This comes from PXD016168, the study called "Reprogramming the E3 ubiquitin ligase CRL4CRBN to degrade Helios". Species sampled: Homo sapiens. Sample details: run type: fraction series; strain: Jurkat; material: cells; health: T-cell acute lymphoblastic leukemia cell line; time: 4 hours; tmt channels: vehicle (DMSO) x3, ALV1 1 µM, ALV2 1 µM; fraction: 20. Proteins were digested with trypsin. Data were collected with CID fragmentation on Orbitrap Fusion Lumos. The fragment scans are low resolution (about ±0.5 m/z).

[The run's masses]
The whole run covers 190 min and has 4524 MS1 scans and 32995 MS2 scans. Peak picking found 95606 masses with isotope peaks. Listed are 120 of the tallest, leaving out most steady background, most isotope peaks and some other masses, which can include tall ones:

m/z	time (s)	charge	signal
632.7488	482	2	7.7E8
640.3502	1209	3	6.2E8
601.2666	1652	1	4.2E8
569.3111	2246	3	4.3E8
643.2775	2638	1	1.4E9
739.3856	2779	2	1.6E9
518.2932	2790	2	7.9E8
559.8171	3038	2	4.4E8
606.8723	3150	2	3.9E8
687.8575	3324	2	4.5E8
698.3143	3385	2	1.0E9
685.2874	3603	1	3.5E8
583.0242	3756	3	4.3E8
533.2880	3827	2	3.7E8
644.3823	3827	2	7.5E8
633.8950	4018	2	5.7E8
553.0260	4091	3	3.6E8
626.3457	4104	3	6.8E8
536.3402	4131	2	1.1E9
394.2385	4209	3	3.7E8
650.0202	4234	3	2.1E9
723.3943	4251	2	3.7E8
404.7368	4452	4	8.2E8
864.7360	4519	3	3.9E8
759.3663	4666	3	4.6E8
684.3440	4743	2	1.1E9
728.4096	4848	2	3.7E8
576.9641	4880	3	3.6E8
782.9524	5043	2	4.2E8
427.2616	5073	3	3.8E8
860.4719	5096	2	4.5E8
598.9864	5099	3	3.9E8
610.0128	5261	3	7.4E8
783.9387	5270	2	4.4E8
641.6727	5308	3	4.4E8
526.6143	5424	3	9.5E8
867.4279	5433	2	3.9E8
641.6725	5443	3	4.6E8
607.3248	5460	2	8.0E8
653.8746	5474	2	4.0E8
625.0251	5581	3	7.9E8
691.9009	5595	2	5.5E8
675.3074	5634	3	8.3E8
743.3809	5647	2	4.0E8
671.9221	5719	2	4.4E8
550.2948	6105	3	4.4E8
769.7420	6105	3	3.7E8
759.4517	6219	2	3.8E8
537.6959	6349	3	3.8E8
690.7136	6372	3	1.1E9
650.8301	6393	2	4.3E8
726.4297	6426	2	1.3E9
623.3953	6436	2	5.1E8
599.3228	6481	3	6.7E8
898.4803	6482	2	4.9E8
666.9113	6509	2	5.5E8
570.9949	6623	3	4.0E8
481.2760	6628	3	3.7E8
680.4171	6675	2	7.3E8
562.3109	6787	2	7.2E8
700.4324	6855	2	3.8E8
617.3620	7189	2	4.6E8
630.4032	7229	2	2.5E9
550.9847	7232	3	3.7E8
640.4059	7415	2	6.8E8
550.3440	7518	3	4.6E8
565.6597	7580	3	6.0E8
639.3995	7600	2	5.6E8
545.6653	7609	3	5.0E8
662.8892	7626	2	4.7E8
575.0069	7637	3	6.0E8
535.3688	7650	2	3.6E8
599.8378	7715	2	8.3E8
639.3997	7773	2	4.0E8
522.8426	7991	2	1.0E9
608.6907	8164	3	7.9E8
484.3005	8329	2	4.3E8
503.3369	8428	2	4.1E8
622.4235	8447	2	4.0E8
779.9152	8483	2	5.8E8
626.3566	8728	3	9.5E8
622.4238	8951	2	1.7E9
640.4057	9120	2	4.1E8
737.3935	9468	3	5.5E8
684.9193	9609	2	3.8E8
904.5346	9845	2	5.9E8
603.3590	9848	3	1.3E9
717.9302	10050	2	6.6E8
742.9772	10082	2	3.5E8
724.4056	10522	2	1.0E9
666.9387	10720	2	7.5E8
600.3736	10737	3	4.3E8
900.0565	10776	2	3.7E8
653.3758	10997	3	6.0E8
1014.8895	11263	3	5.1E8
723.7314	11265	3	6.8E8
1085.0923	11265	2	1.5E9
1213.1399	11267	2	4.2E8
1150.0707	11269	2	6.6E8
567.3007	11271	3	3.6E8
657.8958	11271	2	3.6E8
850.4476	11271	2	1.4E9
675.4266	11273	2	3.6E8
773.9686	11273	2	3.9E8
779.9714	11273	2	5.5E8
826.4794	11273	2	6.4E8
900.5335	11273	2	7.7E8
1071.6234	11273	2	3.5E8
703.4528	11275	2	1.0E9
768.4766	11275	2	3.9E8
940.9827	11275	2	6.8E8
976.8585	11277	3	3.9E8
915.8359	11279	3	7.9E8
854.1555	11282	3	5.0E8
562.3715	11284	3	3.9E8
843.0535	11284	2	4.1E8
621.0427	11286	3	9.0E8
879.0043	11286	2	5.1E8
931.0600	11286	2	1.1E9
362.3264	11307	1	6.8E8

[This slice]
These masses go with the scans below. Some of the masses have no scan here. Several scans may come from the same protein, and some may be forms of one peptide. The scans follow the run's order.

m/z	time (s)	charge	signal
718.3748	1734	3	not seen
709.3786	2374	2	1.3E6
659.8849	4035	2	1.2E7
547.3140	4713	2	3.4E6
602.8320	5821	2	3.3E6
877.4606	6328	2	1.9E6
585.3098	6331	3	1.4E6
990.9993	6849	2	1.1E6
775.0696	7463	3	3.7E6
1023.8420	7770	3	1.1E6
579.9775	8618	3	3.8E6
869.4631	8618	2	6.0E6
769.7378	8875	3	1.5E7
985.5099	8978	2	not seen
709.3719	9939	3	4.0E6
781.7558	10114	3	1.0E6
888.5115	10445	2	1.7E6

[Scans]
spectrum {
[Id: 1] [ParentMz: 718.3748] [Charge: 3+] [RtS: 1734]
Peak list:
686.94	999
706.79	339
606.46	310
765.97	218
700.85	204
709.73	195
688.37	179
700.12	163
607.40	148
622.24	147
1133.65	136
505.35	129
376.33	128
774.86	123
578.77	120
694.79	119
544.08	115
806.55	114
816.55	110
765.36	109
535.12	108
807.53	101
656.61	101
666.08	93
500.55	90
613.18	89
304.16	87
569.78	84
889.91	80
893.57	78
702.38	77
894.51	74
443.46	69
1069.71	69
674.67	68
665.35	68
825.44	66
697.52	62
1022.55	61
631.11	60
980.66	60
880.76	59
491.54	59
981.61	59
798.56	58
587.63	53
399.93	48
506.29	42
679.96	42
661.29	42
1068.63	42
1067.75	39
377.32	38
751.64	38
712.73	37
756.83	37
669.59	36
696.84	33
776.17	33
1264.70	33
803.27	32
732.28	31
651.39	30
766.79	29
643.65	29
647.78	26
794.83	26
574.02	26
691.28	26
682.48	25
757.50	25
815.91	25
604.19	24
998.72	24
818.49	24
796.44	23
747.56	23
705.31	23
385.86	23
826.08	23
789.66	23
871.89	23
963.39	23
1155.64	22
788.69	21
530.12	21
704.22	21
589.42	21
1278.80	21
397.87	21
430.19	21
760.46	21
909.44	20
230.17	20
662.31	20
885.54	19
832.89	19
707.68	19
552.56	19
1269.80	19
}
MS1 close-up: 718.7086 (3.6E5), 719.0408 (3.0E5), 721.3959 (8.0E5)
Explained peaks: 376.33 = y1 +K(+229.16), 505.35 = y2 +E, 606.46 = y3 +T, 806.55 = y5 +SL, 893.57 = y6 +S, 980.66 = y7 +S, 1067.75 = y8 +S, 613.18 = y16(3+), 430.19 = b2 +(+229.16)-SL, 661.29 = b5 +GSS, 798.56 = b6 +H, 885.54 = b7 +S, 500.55 = b8(2+) +N, 544.08 = b9(2+) +S, 774.86 = b14(2+), 889.91 = b16(2+) +TE, 765.36 = b14-H2O(2+), 578.77 = b10-NH3(2+) or b10-H2O(2+), 377.32 = y1 M+1, 506.29 = y2 M+1, 607.40 = y3 M+1, 662.31 = b5 M+1
Sequences that fit: {"(+229.16)-SLGSSHSNSSSSSLTEK(+229.16)": "99%"}
Protein: Protein FAM76B (FAM76B, Q5HYJ3)

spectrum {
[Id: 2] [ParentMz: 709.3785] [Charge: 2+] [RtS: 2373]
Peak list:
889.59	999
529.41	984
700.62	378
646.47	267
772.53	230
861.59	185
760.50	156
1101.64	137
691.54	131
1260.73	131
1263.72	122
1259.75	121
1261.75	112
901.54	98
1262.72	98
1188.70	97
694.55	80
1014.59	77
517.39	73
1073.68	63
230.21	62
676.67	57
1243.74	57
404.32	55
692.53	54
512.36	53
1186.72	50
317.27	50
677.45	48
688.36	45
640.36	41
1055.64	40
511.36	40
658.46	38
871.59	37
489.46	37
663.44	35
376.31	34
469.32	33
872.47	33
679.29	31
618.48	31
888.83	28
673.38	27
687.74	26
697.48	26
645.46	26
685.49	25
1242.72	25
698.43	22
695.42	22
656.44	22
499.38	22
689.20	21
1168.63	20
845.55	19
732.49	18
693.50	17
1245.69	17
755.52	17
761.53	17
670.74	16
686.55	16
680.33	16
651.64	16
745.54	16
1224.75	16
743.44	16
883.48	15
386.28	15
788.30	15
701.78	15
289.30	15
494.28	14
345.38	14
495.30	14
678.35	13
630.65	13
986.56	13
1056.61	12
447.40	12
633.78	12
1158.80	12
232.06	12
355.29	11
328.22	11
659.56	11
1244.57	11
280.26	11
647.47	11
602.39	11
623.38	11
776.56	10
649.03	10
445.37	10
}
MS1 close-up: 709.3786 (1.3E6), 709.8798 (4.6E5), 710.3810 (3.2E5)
Explained peaks: 529.41 = y5, 658.46 = y6 +E, 772.53 = y7 +N, 901.54 = y8 +E, 1014.59 = y9 +L, 1101.64 = y10 +S, 317.27 = b1 +(+229.16)-S, 404.32 = b2 +S, 517.39 = b3 +L, 646.47 = b4 +E, 760.50 = b5 +N, 889.59 = b6 +E, 1073.68 = b8 +PS, 1186.72 = b9 +L, 1243.74 = b10 +G, 511.36 = y5-H2O, 512.36 = y5-NH3, 640.36 = y6-H2O, 499.38 = b3-H2O, 871.59 = b6-H2O, 1055.64 = b8-H2O, 1168.63 = b9-H2O, 376.31 = a2, 489.46 = a3, 618.48 = a4, 861.59 = a6, 700.62 = parent-H2O(2+), 647.47 = b4 M+1, 659.56 = y6 M+1, 761.53 = b5 M+1, 1244.57 = b10 M+1
Sequences that fit: {"(+229.16)-SSLENEPSLGR": "99%"}
Protein: N-acetyltransferase ESCO2 (ESCO2, Q56NI9)

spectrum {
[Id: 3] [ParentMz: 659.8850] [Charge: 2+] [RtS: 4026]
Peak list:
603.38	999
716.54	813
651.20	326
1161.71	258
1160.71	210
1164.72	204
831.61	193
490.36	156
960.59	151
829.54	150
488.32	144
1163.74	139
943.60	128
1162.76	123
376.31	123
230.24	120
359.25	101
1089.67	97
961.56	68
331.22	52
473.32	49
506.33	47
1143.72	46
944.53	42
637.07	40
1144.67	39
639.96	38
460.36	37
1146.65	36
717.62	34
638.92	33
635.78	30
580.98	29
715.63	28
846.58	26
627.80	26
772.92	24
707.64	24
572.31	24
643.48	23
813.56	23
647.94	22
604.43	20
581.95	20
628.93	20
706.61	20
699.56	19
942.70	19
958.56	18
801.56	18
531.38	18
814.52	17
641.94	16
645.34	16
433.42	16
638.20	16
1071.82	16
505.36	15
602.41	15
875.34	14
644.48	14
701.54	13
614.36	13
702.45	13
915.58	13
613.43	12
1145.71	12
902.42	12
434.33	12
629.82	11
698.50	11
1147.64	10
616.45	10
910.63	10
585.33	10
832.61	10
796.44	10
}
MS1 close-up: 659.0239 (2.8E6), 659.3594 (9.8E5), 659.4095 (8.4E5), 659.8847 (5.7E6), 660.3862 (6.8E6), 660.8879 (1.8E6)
Explained peaks: 376.31 = y1 +K(+229.16), 490.36 = y2 +N, 716.54 = y4 +IL, 831.61 = y5 +D, 960.59 = y6 +E, 359.25 = b1 +(+229.16)-E, 488.32 = b2 +E, 829.54 = b5 +DIL, 943.60 = b6 +N, 473.32 = y2-NH3, 813.56 = y5-H2O, 331.22 = a1, 460.36 = a2, 603.38 = b3 or y3, 651.20 = parent-H2O(2+), 717.62 = y4 M+1, 832.61 = y5 M+1, 944.53 = b6 M+1, 961.56 = y6 M+1
Sequences that fit: {"(+229.16)-EEDILNK(+229.16)": "99%"}
Protein: HAUS augmin-like complex subunit 6 (HAUS6, Q7Z4H7)

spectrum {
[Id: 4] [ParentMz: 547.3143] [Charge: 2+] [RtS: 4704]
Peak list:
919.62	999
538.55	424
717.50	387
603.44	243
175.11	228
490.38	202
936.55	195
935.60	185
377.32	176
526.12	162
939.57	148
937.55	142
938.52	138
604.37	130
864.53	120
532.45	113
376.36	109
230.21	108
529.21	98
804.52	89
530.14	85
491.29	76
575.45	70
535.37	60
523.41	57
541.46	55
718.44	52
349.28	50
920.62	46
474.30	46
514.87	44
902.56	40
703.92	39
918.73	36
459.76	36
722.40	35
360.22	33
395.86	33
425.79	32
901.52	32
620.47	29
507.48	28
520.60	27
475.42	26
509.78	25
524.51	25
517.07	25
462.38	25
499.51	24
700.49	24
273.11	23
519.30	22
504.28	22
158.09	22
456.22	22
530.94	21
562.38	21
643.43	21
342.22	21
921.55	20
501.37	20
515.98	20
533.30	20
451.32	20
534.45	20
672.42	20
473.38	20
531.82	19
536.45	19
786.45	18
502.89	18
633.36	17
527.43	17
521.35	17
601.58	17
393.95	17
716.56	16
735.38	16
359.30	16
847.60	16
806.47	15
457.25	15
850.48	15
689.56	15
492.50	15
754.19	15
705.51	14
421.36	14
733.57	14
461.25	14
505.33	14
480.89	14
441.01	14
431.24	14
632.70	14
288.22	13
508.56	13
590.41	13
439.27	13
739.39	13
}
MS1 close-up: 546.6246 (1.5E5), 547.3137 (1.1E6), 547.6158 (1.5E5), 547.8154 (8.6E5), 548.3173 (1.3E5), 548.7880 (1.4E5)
Explained peaks: 175.11 = y1 +R, 604.37 = y5, 490.38 = b2 +(+229.16)-FL, 603.44 = b3 +L, 804.52 = b5 +NS, 919.62 = b6 +D, 360.22 = y3-NH3, 474.30 = y4-NH3, 901.52 = b6-H2O, 902.56 = b6-NH3, 349.28 = a1, 462.38 = a2, 575.45 = a3, 377.32 = b1 or y3, 717.50 = y6 or b4, 538.55 = parent-H2O(2+), 920.62 = b6 M+1
Sequences that fit: {"(+229.16)-FLLNSDR": "99%"}
Protein: AP-1 complex subunit gamma-like 2 (AP1G2, O75843)

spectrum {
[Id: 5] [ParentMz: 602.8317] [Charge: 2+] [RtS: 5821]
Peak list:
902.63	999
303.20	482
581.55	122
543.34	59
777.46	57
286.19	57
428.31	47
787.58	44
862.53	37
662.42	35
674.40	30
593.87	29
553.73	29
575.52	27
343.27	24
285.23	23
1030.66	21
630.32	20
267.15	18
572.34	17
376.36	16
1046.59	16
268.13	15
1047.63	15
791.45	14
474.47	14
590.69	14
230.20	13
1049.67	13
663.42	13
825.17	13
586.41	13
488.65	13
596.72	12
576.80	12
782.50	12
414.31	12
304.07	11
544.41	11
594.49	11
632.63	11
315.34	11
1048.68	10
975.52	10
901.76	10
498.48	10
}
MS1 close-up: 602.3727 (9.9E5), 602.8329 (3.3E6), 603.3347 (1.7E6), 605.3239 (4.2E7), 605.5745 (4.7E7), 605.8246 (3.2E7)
Explained peaks: 303.20 = y2 +QR, 662.42 = y5 +MLD, 862.53 = y7 +AE, 343.27 = b1 +(+229.16)-L, 543.34 = b3 +AE, 674.40 = b4 +M, 787.58 = b5 +L, 902.63 = b6 +D, 1030.66 = b7 +Q, 285.23 = y2-H2O, 286.19 = y2-NH3, 593.87 = parent-H2O(2+), 544.41 = b3 M+1, 663.42 = y5 M+1
Sequences that fit: {"(+229.16)-LAEMLDQR": "99%"}
Protein: E3 ubiquitin-protein ligase BRE1A (RNF20, Q5VTR2)

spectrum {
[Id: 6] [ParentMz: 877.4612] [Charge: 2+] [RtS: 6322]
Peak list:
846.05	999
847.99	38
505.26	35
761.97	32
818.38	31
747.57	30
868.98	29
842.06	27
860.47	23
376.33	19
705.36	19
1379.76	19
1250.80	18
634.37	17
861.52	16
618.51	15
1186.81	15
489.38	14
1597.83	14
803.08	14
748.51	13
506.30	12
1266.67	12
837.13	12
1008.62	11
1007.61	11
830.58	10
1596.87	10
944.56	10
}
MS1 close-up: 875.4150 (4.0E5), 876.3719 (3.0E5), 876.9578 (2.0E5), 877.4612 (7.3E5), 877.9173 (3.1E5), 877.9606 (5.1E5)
Explained peaks: 376.33 = y1 +K(+229.16), 489.38 = y2 +I, 618.51 = y3 +E, 505.26 = b2 +(+229.16)-C(+57.02)D, 634.37 = b3 +E, 860.47 = b5 +IL, 506.30 = b2 M+1, 861.52 = b5 M+1
Sequences that fit: {"(+229.16)-C(+57.02)DEILM(+15.99)EEIK(+229.16)": "90%"}
Protein: E3 ubiquitin-protein ligase BRE1A (RNF20, Q5VTR2)

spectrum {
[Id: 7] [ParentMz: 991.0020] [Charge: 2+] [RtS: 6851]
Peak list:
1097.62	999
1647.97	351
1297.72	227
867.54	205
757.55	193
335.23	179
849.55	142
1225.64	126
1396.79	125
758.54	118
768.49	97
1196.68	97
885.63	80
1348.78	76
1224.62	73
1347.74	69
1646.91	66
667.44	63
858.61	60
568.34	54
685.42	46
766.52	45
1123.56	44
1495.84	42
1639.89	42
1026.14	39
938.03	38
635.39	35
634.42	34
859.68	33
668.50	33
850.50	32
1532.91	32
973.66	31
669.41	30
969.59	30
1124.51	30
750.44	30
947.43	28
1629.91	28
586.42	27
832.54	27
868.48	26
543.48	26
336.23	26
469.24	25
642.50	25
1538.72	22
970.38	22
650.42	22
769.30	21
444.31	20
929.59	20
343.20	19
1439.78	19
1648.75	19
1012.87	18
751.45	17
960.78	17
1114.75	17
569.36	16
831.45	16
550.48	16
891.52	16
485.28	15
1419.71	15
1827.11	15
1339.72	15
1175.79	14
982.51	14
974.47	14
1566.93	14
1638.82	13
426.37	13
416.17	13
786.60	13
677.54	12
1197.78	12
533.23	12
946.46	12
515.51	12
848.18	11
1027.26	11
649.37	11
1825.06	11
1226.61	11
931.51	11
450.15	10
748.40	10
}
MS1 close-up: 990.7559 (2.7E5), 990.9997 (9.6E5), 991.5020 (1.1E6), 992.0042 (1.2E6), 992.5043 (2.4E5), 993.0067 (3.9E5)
Explained peaks: 335.23 = y2 +C(+57.02)R, 634.42 = y5 +AIN(+0.98), 969.59 = y8 +YGD, 1123.56 = y10 +PG, 1224.62 = y11 +T, 444.31 = b2 +(+229.16)-LT, 543.48 = b3 +V, 642.50 = b4 +V, 757.55 = b5 +D, 858.61 = b6 +T, 1347.74 = b11, 1646.91 = b14 +AIN(+0.98), 1629.91 = b14-NH3, 758.54 = b5 M+1, 859.68 = b6 M+1, 1124.51 = y10 M+1
Sequences that fit: {"(+229.16)-LTVVDTPGYGDAIN(+0.98)C(+57.02)R": "95%"}
Protein: Septin-2 (SEPTIN2, Q15019)

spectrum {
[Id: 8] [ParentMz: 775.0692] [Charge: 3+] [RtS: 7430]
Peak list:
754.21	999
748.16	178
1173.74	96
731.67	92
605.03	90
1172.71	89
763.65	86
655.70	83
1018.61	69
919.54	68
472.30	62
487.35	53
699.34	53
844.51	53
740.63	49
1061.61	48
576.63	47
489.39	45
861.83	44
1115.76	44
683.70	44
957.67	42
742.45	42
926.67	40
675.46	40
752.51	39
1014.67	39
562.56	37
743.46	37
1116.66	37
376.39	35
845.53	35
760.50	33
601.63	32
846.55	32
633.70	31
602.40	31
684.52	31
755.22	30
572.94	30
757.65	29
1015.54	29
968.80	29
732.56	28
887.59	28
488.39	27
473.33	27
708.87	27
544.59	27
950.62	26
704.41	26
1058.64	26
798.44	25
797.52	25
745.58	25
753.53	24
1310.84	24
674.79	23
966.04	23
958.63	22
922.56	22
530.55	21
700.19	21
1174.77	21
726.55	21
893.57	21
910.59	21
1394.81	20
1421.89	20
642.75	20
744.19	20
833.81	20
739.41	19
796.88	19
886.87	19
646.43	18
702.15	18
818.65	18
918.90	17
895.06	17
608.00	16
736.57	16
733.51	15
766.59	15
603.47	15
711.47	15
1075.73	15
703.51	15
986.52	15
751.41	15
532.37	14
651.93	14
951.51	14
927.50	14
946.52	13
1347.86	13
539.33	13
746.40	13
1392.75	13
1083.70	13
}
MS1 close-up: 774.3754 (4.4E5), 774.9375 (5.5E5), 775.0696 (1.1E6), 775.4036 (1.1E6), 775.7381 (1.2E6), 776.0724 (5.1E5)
Explained peaks: 487.35 = y5, 844.51 = y8 +LED, 957.67 = y9 +L, 1058.64 = y10 +T, 1115.76 = y11 +G, 1172.71 = y12 +G, 655.70 = y13(2+) +H, 926.67 = y18(2+), 472.30 = b2 +(+229.16)-LE, 1014.67 = b7, 605.03 = b9(2+) +HG, 740.63 = b12(2+) +GTL, 752.51 = b5-H2O, 731.67 = b12-H2O(2+) or y7, 473.33 = b2 M+1, 845.53 = y8 M+1, 958.63 = y9 M+1, 1015.54 = b7 M+1, 1116.66 = y11 M+1
Sequences that fit: {"(+229.16)-LEPNSPM(+15.99)HGGTLLEDVVGGR": "99%"}
Protein: HAUS augmin-like complex subunit 6 (HAUS6, Q7Z4H7)

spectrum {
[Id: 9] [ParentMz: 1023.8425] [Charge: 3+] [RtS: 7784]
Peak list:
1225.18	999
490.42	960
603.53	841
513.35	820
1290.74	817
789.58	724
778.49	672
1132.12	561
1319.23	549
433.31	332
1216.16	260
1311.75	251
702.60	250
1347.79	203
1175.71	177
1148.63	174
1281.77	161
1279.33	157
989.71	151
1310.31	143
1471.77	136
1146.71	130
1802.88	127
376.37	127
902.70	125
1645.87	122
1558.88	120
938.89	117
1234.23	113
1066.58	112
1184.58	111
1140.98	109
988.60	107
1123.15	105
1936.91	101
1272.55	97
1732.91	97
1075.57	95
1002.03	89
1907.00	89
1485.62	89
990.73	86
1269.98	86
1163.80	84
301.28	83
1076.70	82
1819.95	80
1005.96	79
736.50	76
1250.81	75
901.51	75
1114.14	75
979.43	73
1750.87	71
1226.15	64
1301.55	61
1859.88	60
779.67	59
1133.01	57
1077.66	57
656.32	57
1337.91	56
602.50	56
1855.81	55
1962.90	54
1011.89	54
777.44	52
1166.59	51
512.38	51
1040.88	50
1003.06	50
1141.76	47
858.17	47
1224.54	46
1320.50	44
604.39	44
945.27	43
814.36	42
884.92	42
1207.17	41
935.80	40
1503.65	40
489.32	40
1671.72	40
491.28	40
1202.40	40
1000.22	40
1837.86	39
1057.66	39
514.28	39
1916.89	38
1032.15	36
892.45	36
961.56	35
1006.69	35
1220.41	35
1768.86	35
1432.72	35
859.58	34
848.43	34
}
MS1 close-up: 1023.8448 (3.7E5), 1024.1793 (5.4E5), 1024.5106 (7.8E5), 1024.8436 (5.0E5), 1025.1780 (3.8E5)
Explained peaks: 376.37 = y1 +K(+229.16), 433.31 = y2 +G, 490.42 = y3 +G, 603.53 = y4 +L, 702.60 = y5 +V, 789.58 = y6 +S, 902.70 = y7 +L, 989.71 = y8 +S, 1076.70 = y9 +S, 1163.80 = y10 +S, 1250.81 = y11 +S, 1337.91 = y12 +S, 961.56 = y17(2+), 1279.33 = y24(2+), 301.28 = b1 +(+229.16)-A, 513.35 = b3 +PD, 778.49 = b6 +PPA, 1077.66 = b9 +PDS, 1148.63 = b10 +A, 1311.75 = b11 +Y, 1471.77 = b12 +C(+57.02), 1558.88 = b13 +S, 1645.87 = b14 +S, 1732.91 = b15 +S, 1819.95 = b16 +S, 1907.00 = b17 +S, 1140.98 = b21(2+), 1184.58 = b22(2+) +S, 1234.23 = b23(2+) +V, 1290.74 = b24(2+) +L, 1319.23 = b25(2+) +G, 1347.79 = b26(2+) +G, 858.17 = b15-H2O(2+), 901.51 = b16-H2O(2+), 1075.57 = b20-H2O(2+), 1132.12 = b21-H2O(2+), 1175.71 = b22-H2O(2+), 1225.18 = b23-H2O(2+), 1281.77 = b24-H2O(2+), 1310.31 = b25-H2O(2+), 1146.71 = y21(2+) or y10-NH3, 491.28 = y3 M+1, 514.28 = b3 M+1, 604.39 = y4 M+1, 779.67 = b6 M+1, 990.73 = y8 M+1
Sequences that fit: {"(+229.16)-APDPPAPDSAYC(+57.02)SSSSSSSSLSVLGGK(+229.16)": "99%"}
Protein: GAS2-like protein 1 (GAS2L1, Q99501)

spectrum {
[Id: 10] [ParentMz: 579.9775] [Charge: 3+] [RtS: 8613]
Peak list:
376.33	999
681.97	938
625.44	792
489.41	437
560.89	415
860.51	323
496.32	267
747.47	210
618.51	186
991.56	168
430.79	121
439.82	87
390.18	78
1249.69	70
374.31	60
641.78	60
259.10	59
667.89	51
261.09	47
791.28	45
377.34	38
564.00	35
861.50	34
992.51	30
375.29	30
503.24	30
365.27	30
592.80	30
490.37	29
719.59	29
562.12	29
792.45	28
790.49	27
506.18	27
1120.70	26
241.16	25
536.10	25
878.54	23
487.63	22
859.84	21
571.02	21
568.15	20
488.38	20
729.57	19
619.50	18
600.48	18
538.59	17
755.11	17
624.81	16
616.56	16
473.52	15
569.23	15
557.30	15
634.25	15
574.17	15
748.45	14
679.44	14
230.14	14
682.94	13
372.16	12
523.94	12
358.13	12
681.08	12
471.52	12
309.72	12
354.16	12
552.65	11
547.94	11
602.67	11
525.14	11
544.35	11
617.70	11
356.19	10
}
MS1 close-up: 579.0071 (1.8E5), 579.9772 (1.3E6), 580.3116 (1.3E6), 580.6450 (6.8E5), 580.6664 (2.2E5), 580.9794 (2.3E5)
Relative to scan 6, the neutral mass is about 16.00 Da lighter. Recurring here: scan 6's b5, y1, y2 and y3.
Explained peaks: 376.33 = y1 +K(+229.16), 489.41 = y2 +I, 618.51 = y3 +E, 747.47 = y4 +E, 878.54 = y5 +M, 439.82 = y5(2+), 390.18 = b1 +(+229.16)-C(+57.02), 860.51 = b5, 1120.70 = b7 +ME, 560.89 = b7(2+), 1249.69 = b8 +E, 625.44 = b8(2+), 681.97 = b9(2+) +I, 430.79 = b5(2+) or y5-H2O(2+), 496.32 = y6(2+) or b6(2+), 991.56 = b6 or y6, 377.34 = y1 M+1, 490.37 = y2 M+1, 619.50 = y3 M+1, 748.45 = y4 M+1
Sequences that fit: {"(+229.16)-C(+57.02)DEILMEEIK(+229.16)": "99%"}
Protein: E3 ubiquitin-protein ligase BRE1A (RNF20, Q5VTR2)

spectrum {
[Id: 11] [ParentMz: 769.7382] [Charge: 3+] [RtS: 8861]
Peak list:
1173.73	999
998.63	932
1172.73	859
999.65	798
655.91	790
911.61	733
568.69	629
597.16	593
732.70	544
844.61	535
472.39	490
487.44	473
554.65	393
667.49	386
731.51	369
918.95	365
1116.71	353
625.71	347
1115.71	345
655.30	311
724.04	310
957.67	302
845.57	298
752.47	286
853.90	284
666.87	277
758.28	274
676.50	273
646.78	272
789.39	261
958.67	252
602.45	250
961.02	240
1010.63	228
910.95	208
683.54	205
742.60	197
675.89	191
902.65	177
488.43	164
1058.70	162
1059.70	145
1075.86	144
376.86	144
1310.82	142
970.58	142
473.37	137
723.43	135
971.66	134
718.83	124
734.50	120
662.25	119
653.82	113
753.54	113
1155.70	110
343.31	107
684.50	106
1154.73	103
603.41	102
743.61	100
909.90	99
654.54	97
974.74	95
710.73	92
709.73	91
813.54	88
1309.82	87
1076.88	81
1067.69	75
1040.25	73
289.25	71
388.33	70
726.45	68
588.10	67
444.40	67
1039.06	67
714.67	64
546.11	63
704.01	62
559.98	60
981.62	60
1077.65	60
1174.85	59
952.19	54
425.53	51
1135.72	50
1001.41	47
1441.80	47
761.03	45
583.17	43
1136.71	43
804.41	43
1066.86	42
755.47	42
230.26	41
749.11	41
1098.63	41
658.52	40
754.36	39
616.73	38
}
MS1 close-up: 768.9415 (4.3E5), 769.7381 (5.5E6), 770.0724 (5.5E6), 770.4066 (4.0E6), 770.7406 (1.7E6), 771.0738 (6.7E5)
Against scan 8, this peptide measures about 15.99 Da lighter. Recurring here: scan 8's b2, y5, y8, y9, y10, y11, y12 and y13(2+). Moved by the same mass, divided by the ion's charge: scan 8's b7 to 998.63, b9(2+) to 597.16, b12(2+) to 732.70, y18(2+) to 918.95.
Explained peaks: 289.25 = y3 +GGR, 388.33 = y4 +V, 487.44 = y5 +V, 602.45 = y6 +D, 731.51 = y7 +E, 844.61 = y8 +L, 957.67 = y9 +L, 1058.70 = y10 +T, 1115.71 = y11 +G, 1172.73 = y12 +G, 1309.82 = y13 +H, 655.30 = y13(2+), 918.95 = y18(2+), 343.31 = b1 +(+229.16)-L, 472.39 = b2 +E, 683.54 = b4 +PN, 998.63 = b7 +SPM, 1135.72 = b8 +H, 568.69 = b8(2+), 597.16 = b9(2+) +G, 625.71 = b10(2+) +G, 675.89 = b11(2+) +T, 732.70 = b12(2+) +L, 789.39 = b13(2+) +L, 853.90 = b14(2+) +E, 910.95 = b15(2+) +D, 1154.73 = y12-H2O, 1155.70 = y12-NH3, 752.47 = b5-H2O, 981.62 = b7-NH3, 444.40 = a2, 970.58 = a7, 473.37 = b2 M+1, 488.43 = y5 M+1, 603.41 = y6 M+1, 684.50 = b4 M+1, 845.57 = y8 M+1, 1136.71 = b8 M+1
Sequences that fit: {"(+229.16)-LEPNSPMHGGTLLEDVVGGR": "99%"}
Protein: HAUS augmin-like complex subunit 6 (HAUS6, Q7Z4H7)

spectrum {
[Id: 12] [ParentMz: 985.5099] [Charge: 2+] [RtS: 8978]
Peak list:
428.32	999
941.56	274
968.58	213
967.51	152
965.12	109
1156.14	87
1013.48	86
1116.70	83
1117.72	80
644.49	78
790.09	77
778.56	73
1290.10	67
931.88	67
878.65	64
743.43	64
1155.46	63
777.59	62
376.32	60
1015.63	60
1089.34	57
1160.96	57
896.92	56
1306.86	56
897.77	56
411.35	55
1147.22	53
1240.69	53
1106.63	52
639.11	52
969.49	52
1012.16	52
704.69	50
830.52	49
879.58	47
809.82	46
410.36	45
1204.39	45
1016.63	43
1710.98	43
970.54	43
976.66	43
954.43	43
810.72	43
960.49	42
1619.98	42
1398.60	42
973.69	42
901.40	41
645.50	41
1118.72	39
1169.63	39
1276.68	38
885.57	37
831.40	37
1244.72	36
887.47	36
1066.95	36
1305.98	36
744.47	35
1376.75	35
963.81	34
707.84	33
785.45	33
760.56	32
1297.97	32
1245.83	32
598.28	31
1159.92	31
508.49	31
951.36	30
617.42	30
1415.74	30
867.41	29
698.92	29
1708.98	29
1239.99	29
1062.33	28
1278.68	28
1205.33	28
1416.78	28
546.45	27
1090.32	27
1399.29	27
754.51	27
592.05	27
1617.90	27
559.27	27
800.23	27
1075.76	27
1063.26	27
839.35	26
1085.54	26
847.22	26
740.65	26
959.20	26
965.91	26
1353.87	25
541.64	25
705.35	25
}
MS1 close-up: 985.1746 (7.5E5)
Explained peaks: none made
Sequences that fit: no reliable match

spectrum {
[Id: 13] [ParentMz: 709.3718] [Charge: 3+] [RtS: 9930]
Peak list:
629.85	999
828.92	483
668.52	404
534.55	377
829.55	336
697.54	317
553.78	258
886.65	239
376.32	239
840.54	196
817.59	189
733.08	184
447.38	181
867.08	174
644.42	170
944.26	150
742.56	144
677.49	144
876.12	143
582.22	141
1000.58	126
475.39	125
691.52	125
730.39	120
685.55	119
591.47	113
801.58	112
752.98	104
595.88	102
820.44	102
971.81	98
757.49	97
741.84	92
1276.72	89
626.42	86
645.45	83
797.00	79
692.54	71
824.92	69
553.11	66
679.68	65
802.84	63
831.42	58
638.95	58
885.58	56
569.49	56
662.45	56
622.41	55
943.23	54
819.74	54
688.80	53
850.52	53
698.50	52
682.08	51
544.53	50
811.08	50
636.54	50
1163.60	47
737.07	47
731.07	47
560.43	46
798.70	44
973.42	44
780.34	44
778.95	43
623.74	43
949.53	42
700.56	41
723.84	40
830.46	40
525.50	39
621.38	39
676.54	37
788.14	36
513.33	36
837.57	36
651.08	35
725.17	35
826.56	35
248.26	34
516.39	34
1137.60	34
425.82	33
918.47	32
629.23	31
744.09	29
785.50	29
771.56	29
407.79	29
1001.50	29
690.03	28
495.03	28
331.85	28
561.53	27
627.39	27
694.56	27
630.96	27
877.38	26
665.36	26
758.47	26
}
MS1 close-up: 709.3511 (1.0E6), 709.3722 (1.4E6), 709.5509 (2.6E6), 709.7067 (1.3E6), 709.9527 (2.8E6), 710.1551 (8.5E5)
Explained peaks: 376.32 = y1 +K(+229.16), 447.38 = y2 +A, 534.55 = y3 +S, 662.45 = y4 +Q, 850.52 = y6 +ST, 621.38 = y9(2+) +DYI, 685.55 = y10(2+) +Q, 741.84 = y11(2+) +L, 798.70 = y12(2+) +L, 644.42 = b6, 757.49 = b7 +L, 885.58 = b8 +Q, 1000.58 = b9 +D, 1163.60 = b10 +Y, 582.22 = b10(2+), 1276.72 = b11 +I, 638.95 = b11(2+), 797.00 = b14(2+) +STQ, 840.54 = b15(2+) +S, 876.12 = b16(2+) +A, 516.39 = y3-H2O, 513.33 = b5-H2O, 626.42 = b6-H2O, 629.85 = b11-H2O(2+), 867.08 = b16-H2O(2+), 733.08 = b13(2+) or y11-H2O(2+), 758.47 = b7 M+1, 1001.50 = b9 M+1
Sequences that fit: {"MEAQALLQDYISTQSAK(+229.16)": "99%"}
Protein: Alanyl-tRNA editing protein Aarsd1 (AARSD1, Q9BTE6)

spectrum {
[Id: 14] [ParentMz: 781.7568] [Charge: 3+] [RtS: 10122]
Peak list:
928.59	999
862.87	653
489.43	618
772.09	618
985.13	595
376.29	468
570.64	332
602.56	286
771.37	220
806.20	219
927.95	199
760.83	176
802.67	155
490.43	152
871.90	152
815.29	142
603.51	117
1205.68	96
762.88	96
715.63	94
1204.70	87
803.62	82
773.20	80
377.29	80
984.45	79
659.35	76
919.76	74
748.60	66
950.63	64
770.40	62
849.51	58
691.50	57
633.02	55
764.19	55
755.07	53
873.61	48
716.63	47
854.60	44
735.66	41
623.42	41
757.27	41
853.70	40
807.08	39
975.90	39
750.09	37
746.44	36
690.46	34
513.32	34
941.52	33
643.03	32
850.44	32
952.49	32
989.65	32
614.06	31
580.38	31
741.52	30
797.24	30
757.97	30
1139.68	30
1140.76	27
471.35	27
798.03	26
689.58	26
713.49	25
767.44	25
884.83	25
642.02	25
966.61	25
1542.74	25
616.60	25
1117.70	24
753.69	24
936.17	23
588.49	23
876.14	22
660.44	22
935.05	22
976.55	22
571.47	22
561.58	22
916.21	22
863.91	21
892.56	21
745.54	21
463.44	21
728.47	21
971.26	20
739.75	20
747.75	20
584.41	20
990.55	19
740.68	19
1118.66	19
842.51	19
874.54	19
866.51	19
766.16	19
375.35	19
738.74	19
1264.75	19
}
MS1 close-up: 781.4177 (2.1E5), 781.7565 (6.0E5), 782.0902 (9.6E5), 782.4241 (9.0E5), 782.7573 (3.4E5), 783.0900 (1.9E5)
Explained peaks: 376.29 = y1 +K(+229.16), 489.43 = y2 +L, 602.56 = y3 +I, 715.63 = y4 +L, 802.67 = y5 +S, 614.06 = y8(2+) +M(+15.99)NY, 892.56 = y13(2+), 936.17 = y14(2+) +S, 659.35 = b4, 873.61 = b6 +IT, 1117.70 = b8 +DE, 1264.75 = b9 +M(+15.99), 633.02 = b9(2+), 771.37 = b11(2+) +NY, 815.29 = b12(2+) +S, 871.90 = b13(2+) +L, 927.95 = b14(2+) +I, 806.20 = b12-H2O(2+), 862.87 = b13-H2O(2+), 377.29 = y1 M+1, 490.43 = y2 M+1, 603.51 = y3 M+1, 660.44 = b4 M+1, 716.63 = y4 M+1, 803.62 = y5 M+1, 874.54 = b6 M+1, 1118.66 = b8 M+1
Sequences that fit: {"(+229.16)-QDSVITDEM(+15.99)NYSLILK(+229.16)": "99%"}
Protein: Glutamate--cysteine ligase catalytic subunit (GCLC, P48506)

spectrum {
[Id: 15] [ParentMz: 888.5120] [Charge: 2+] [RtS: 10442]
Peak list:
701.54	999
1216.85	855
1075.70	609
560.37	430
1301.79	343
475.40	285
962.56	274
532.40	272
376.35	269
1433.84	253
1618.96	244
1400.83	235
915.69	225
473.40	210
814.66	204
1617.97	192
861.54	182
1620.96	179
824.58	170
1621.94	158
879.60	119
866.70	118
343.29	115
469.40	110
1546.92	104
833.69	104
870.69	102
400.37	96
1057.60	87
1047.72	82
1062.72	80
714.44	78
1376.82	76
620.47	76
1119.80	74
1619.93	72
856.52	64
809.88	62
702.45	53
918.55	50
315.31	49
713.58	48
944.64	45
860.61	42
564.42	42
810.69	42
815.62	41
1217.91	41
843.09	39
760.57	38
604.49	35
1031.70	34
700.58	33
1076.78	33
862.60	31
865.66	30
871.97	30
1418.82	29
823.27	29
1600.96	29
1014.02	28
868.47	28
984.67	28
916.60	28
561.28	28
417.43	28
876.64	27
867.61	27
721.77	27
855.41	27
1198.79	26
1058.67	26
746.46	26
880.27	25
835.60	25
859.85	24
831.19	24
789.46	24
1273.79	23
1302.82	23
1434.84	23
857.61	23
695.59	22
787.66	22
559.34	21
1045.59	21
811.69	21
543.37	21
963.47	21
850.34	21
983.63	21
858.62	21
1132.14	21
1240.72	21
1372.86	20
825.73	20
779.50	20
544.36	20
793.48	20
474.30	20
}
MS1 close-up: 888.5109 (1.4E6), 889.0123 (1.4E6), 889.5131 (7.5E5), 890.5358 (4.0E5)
Explained peaks: 376.35 = y1 +K(+229.16), 475.40 = y2 +V, 604.49 = y3 +E, 701.54 = y4 +P, 814.66 = y5 +L, 915.69 = y6 +T, 1062.72 = y7 +F, 1119.80 = y8 +G, 1216.85 = y9 +P, 1376.82 = y10 +C(+57.02), 1433.84 = y11 +G, 343.29 = b1 +(+229.16)-L, 400.37 = b2 +G, 560.37 = b3 +C(+57.02), 714.44 = b5 +PG, 861.54 = b6 +F, 962.56 = b7 +T, 1075.70 = b8 +L, 1301.79 = b10 +PE, 1400.83 = b11 +V, 1198.79 = y9-H2O, 944.64 = b7-H2O, 1057.60 = b8-H2O, 315.31 = a1, 532.40 = a3, 1273.79 = a10, 1372.86 = a11, 879.60 = parent-H2O(2+), 561.28 = b3 M+1, 702.45 = y4 M+1, 815.62 = y5 M+1, 862.60 = b6 M+1, 916.60 = y6 M+1, 963.47 = b7 M+1, 1058.67 = b8-H2O M+1, 1076.78 = b8 M+1, 1217.91 = y9 M+1, 1302.82 = b10 M+1, 1434.84 = y11 M+1
Sequences that fit: {"(+229.16)-LGC(+57.02)PGFTLPEVK(+229.16)": "99%"}
Protein: Glutamate--cysteine ligase catalytic subunit (GCLC, P48506)

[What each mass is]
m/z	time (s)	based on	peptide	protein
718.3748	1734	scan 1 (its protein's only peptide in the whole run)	(+229.16)-SLGSSHSNSSSSSLTEK(+229.16)	FAM76B (rests on one peptide)
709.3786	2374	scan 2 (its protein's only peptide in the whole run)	(+229.16)-SSLENEPSLGR	ESCO2 (rests on one peptide)
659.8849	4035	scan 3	(+229.16)-EEDILNK(+229.16)	HAUS6
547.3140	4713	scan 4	(+229.16)-FLLNSDR	AP1G2
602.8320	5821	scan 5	(+229.16)-LAEMLDQR	RNF20
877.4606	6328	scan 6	(+229.16)-C(+57.02)DEILM(+15.99)EEIK(+229.16)	RNF20
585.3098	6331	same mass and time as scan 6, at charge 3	(+229.16)-C(+57.02)DEILM(+15.99)EEIK(+229.16)	RNF20
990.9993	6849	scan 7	(+229.16)-LTVVDTPGYGDAIN(+0.98)C(+57.02)R	SEPTIN2
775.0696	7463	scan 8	(+229.16)-LEPNSPM(+15.99)HGGTLLEDVVGGR	HAUS6
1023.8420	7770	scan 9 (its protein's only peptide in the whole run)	(+229.16)-APDPPAPDSAYC(+57.02)SSSSSSSSLSVLGGK(+229.16)	GAS2L1 (rests on one peptide)
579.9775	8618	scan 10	(+229.16)-C(+57.02)DEILMEEIK(+229.16)	RNF20
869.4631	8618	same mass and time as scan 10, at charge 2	(+229.16)-C(+57.02)DEILMEEIK(+229.16)	RNF20
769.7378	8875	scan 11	(+229.16)-LEPNSPMHGGTLLEDVVGGR	HAUS6
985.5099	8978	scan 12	unassigned	-
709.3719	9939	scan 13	MEAQALLQDYISTQSAK(+229.16)	AARSD1
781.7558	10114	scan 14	(+229.16)-QDSVITDEM(+15.99)NYSLILK(+229.16)	GCLC
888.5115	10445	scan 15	(+229.16)-LGC(+57.02)PGFTLPEVK(+229.16)	GCLC

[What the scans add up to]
- Scans 3, 8 and 11: 2 peptides of HAUS augmin-like complex subunit 6 (HAUS6, Q7Z4H7). These scans cover residues 801-820 and 936-942 of its 955 residues.
- Scans 5, 6 and 10: 2 peptides of E3 ubiquitin-protein ligase BRE1A (RNF20, Q5VTR2). These scans cover residues 58-65 and 905-914 of its 975 residues.
- Scans 14 and 15: 2 peptides of Glutamate--cysteine ligase catalytic subunit (GCLC, P48506). These scans cover residues 150-161 and 589-604 of its 637 residues.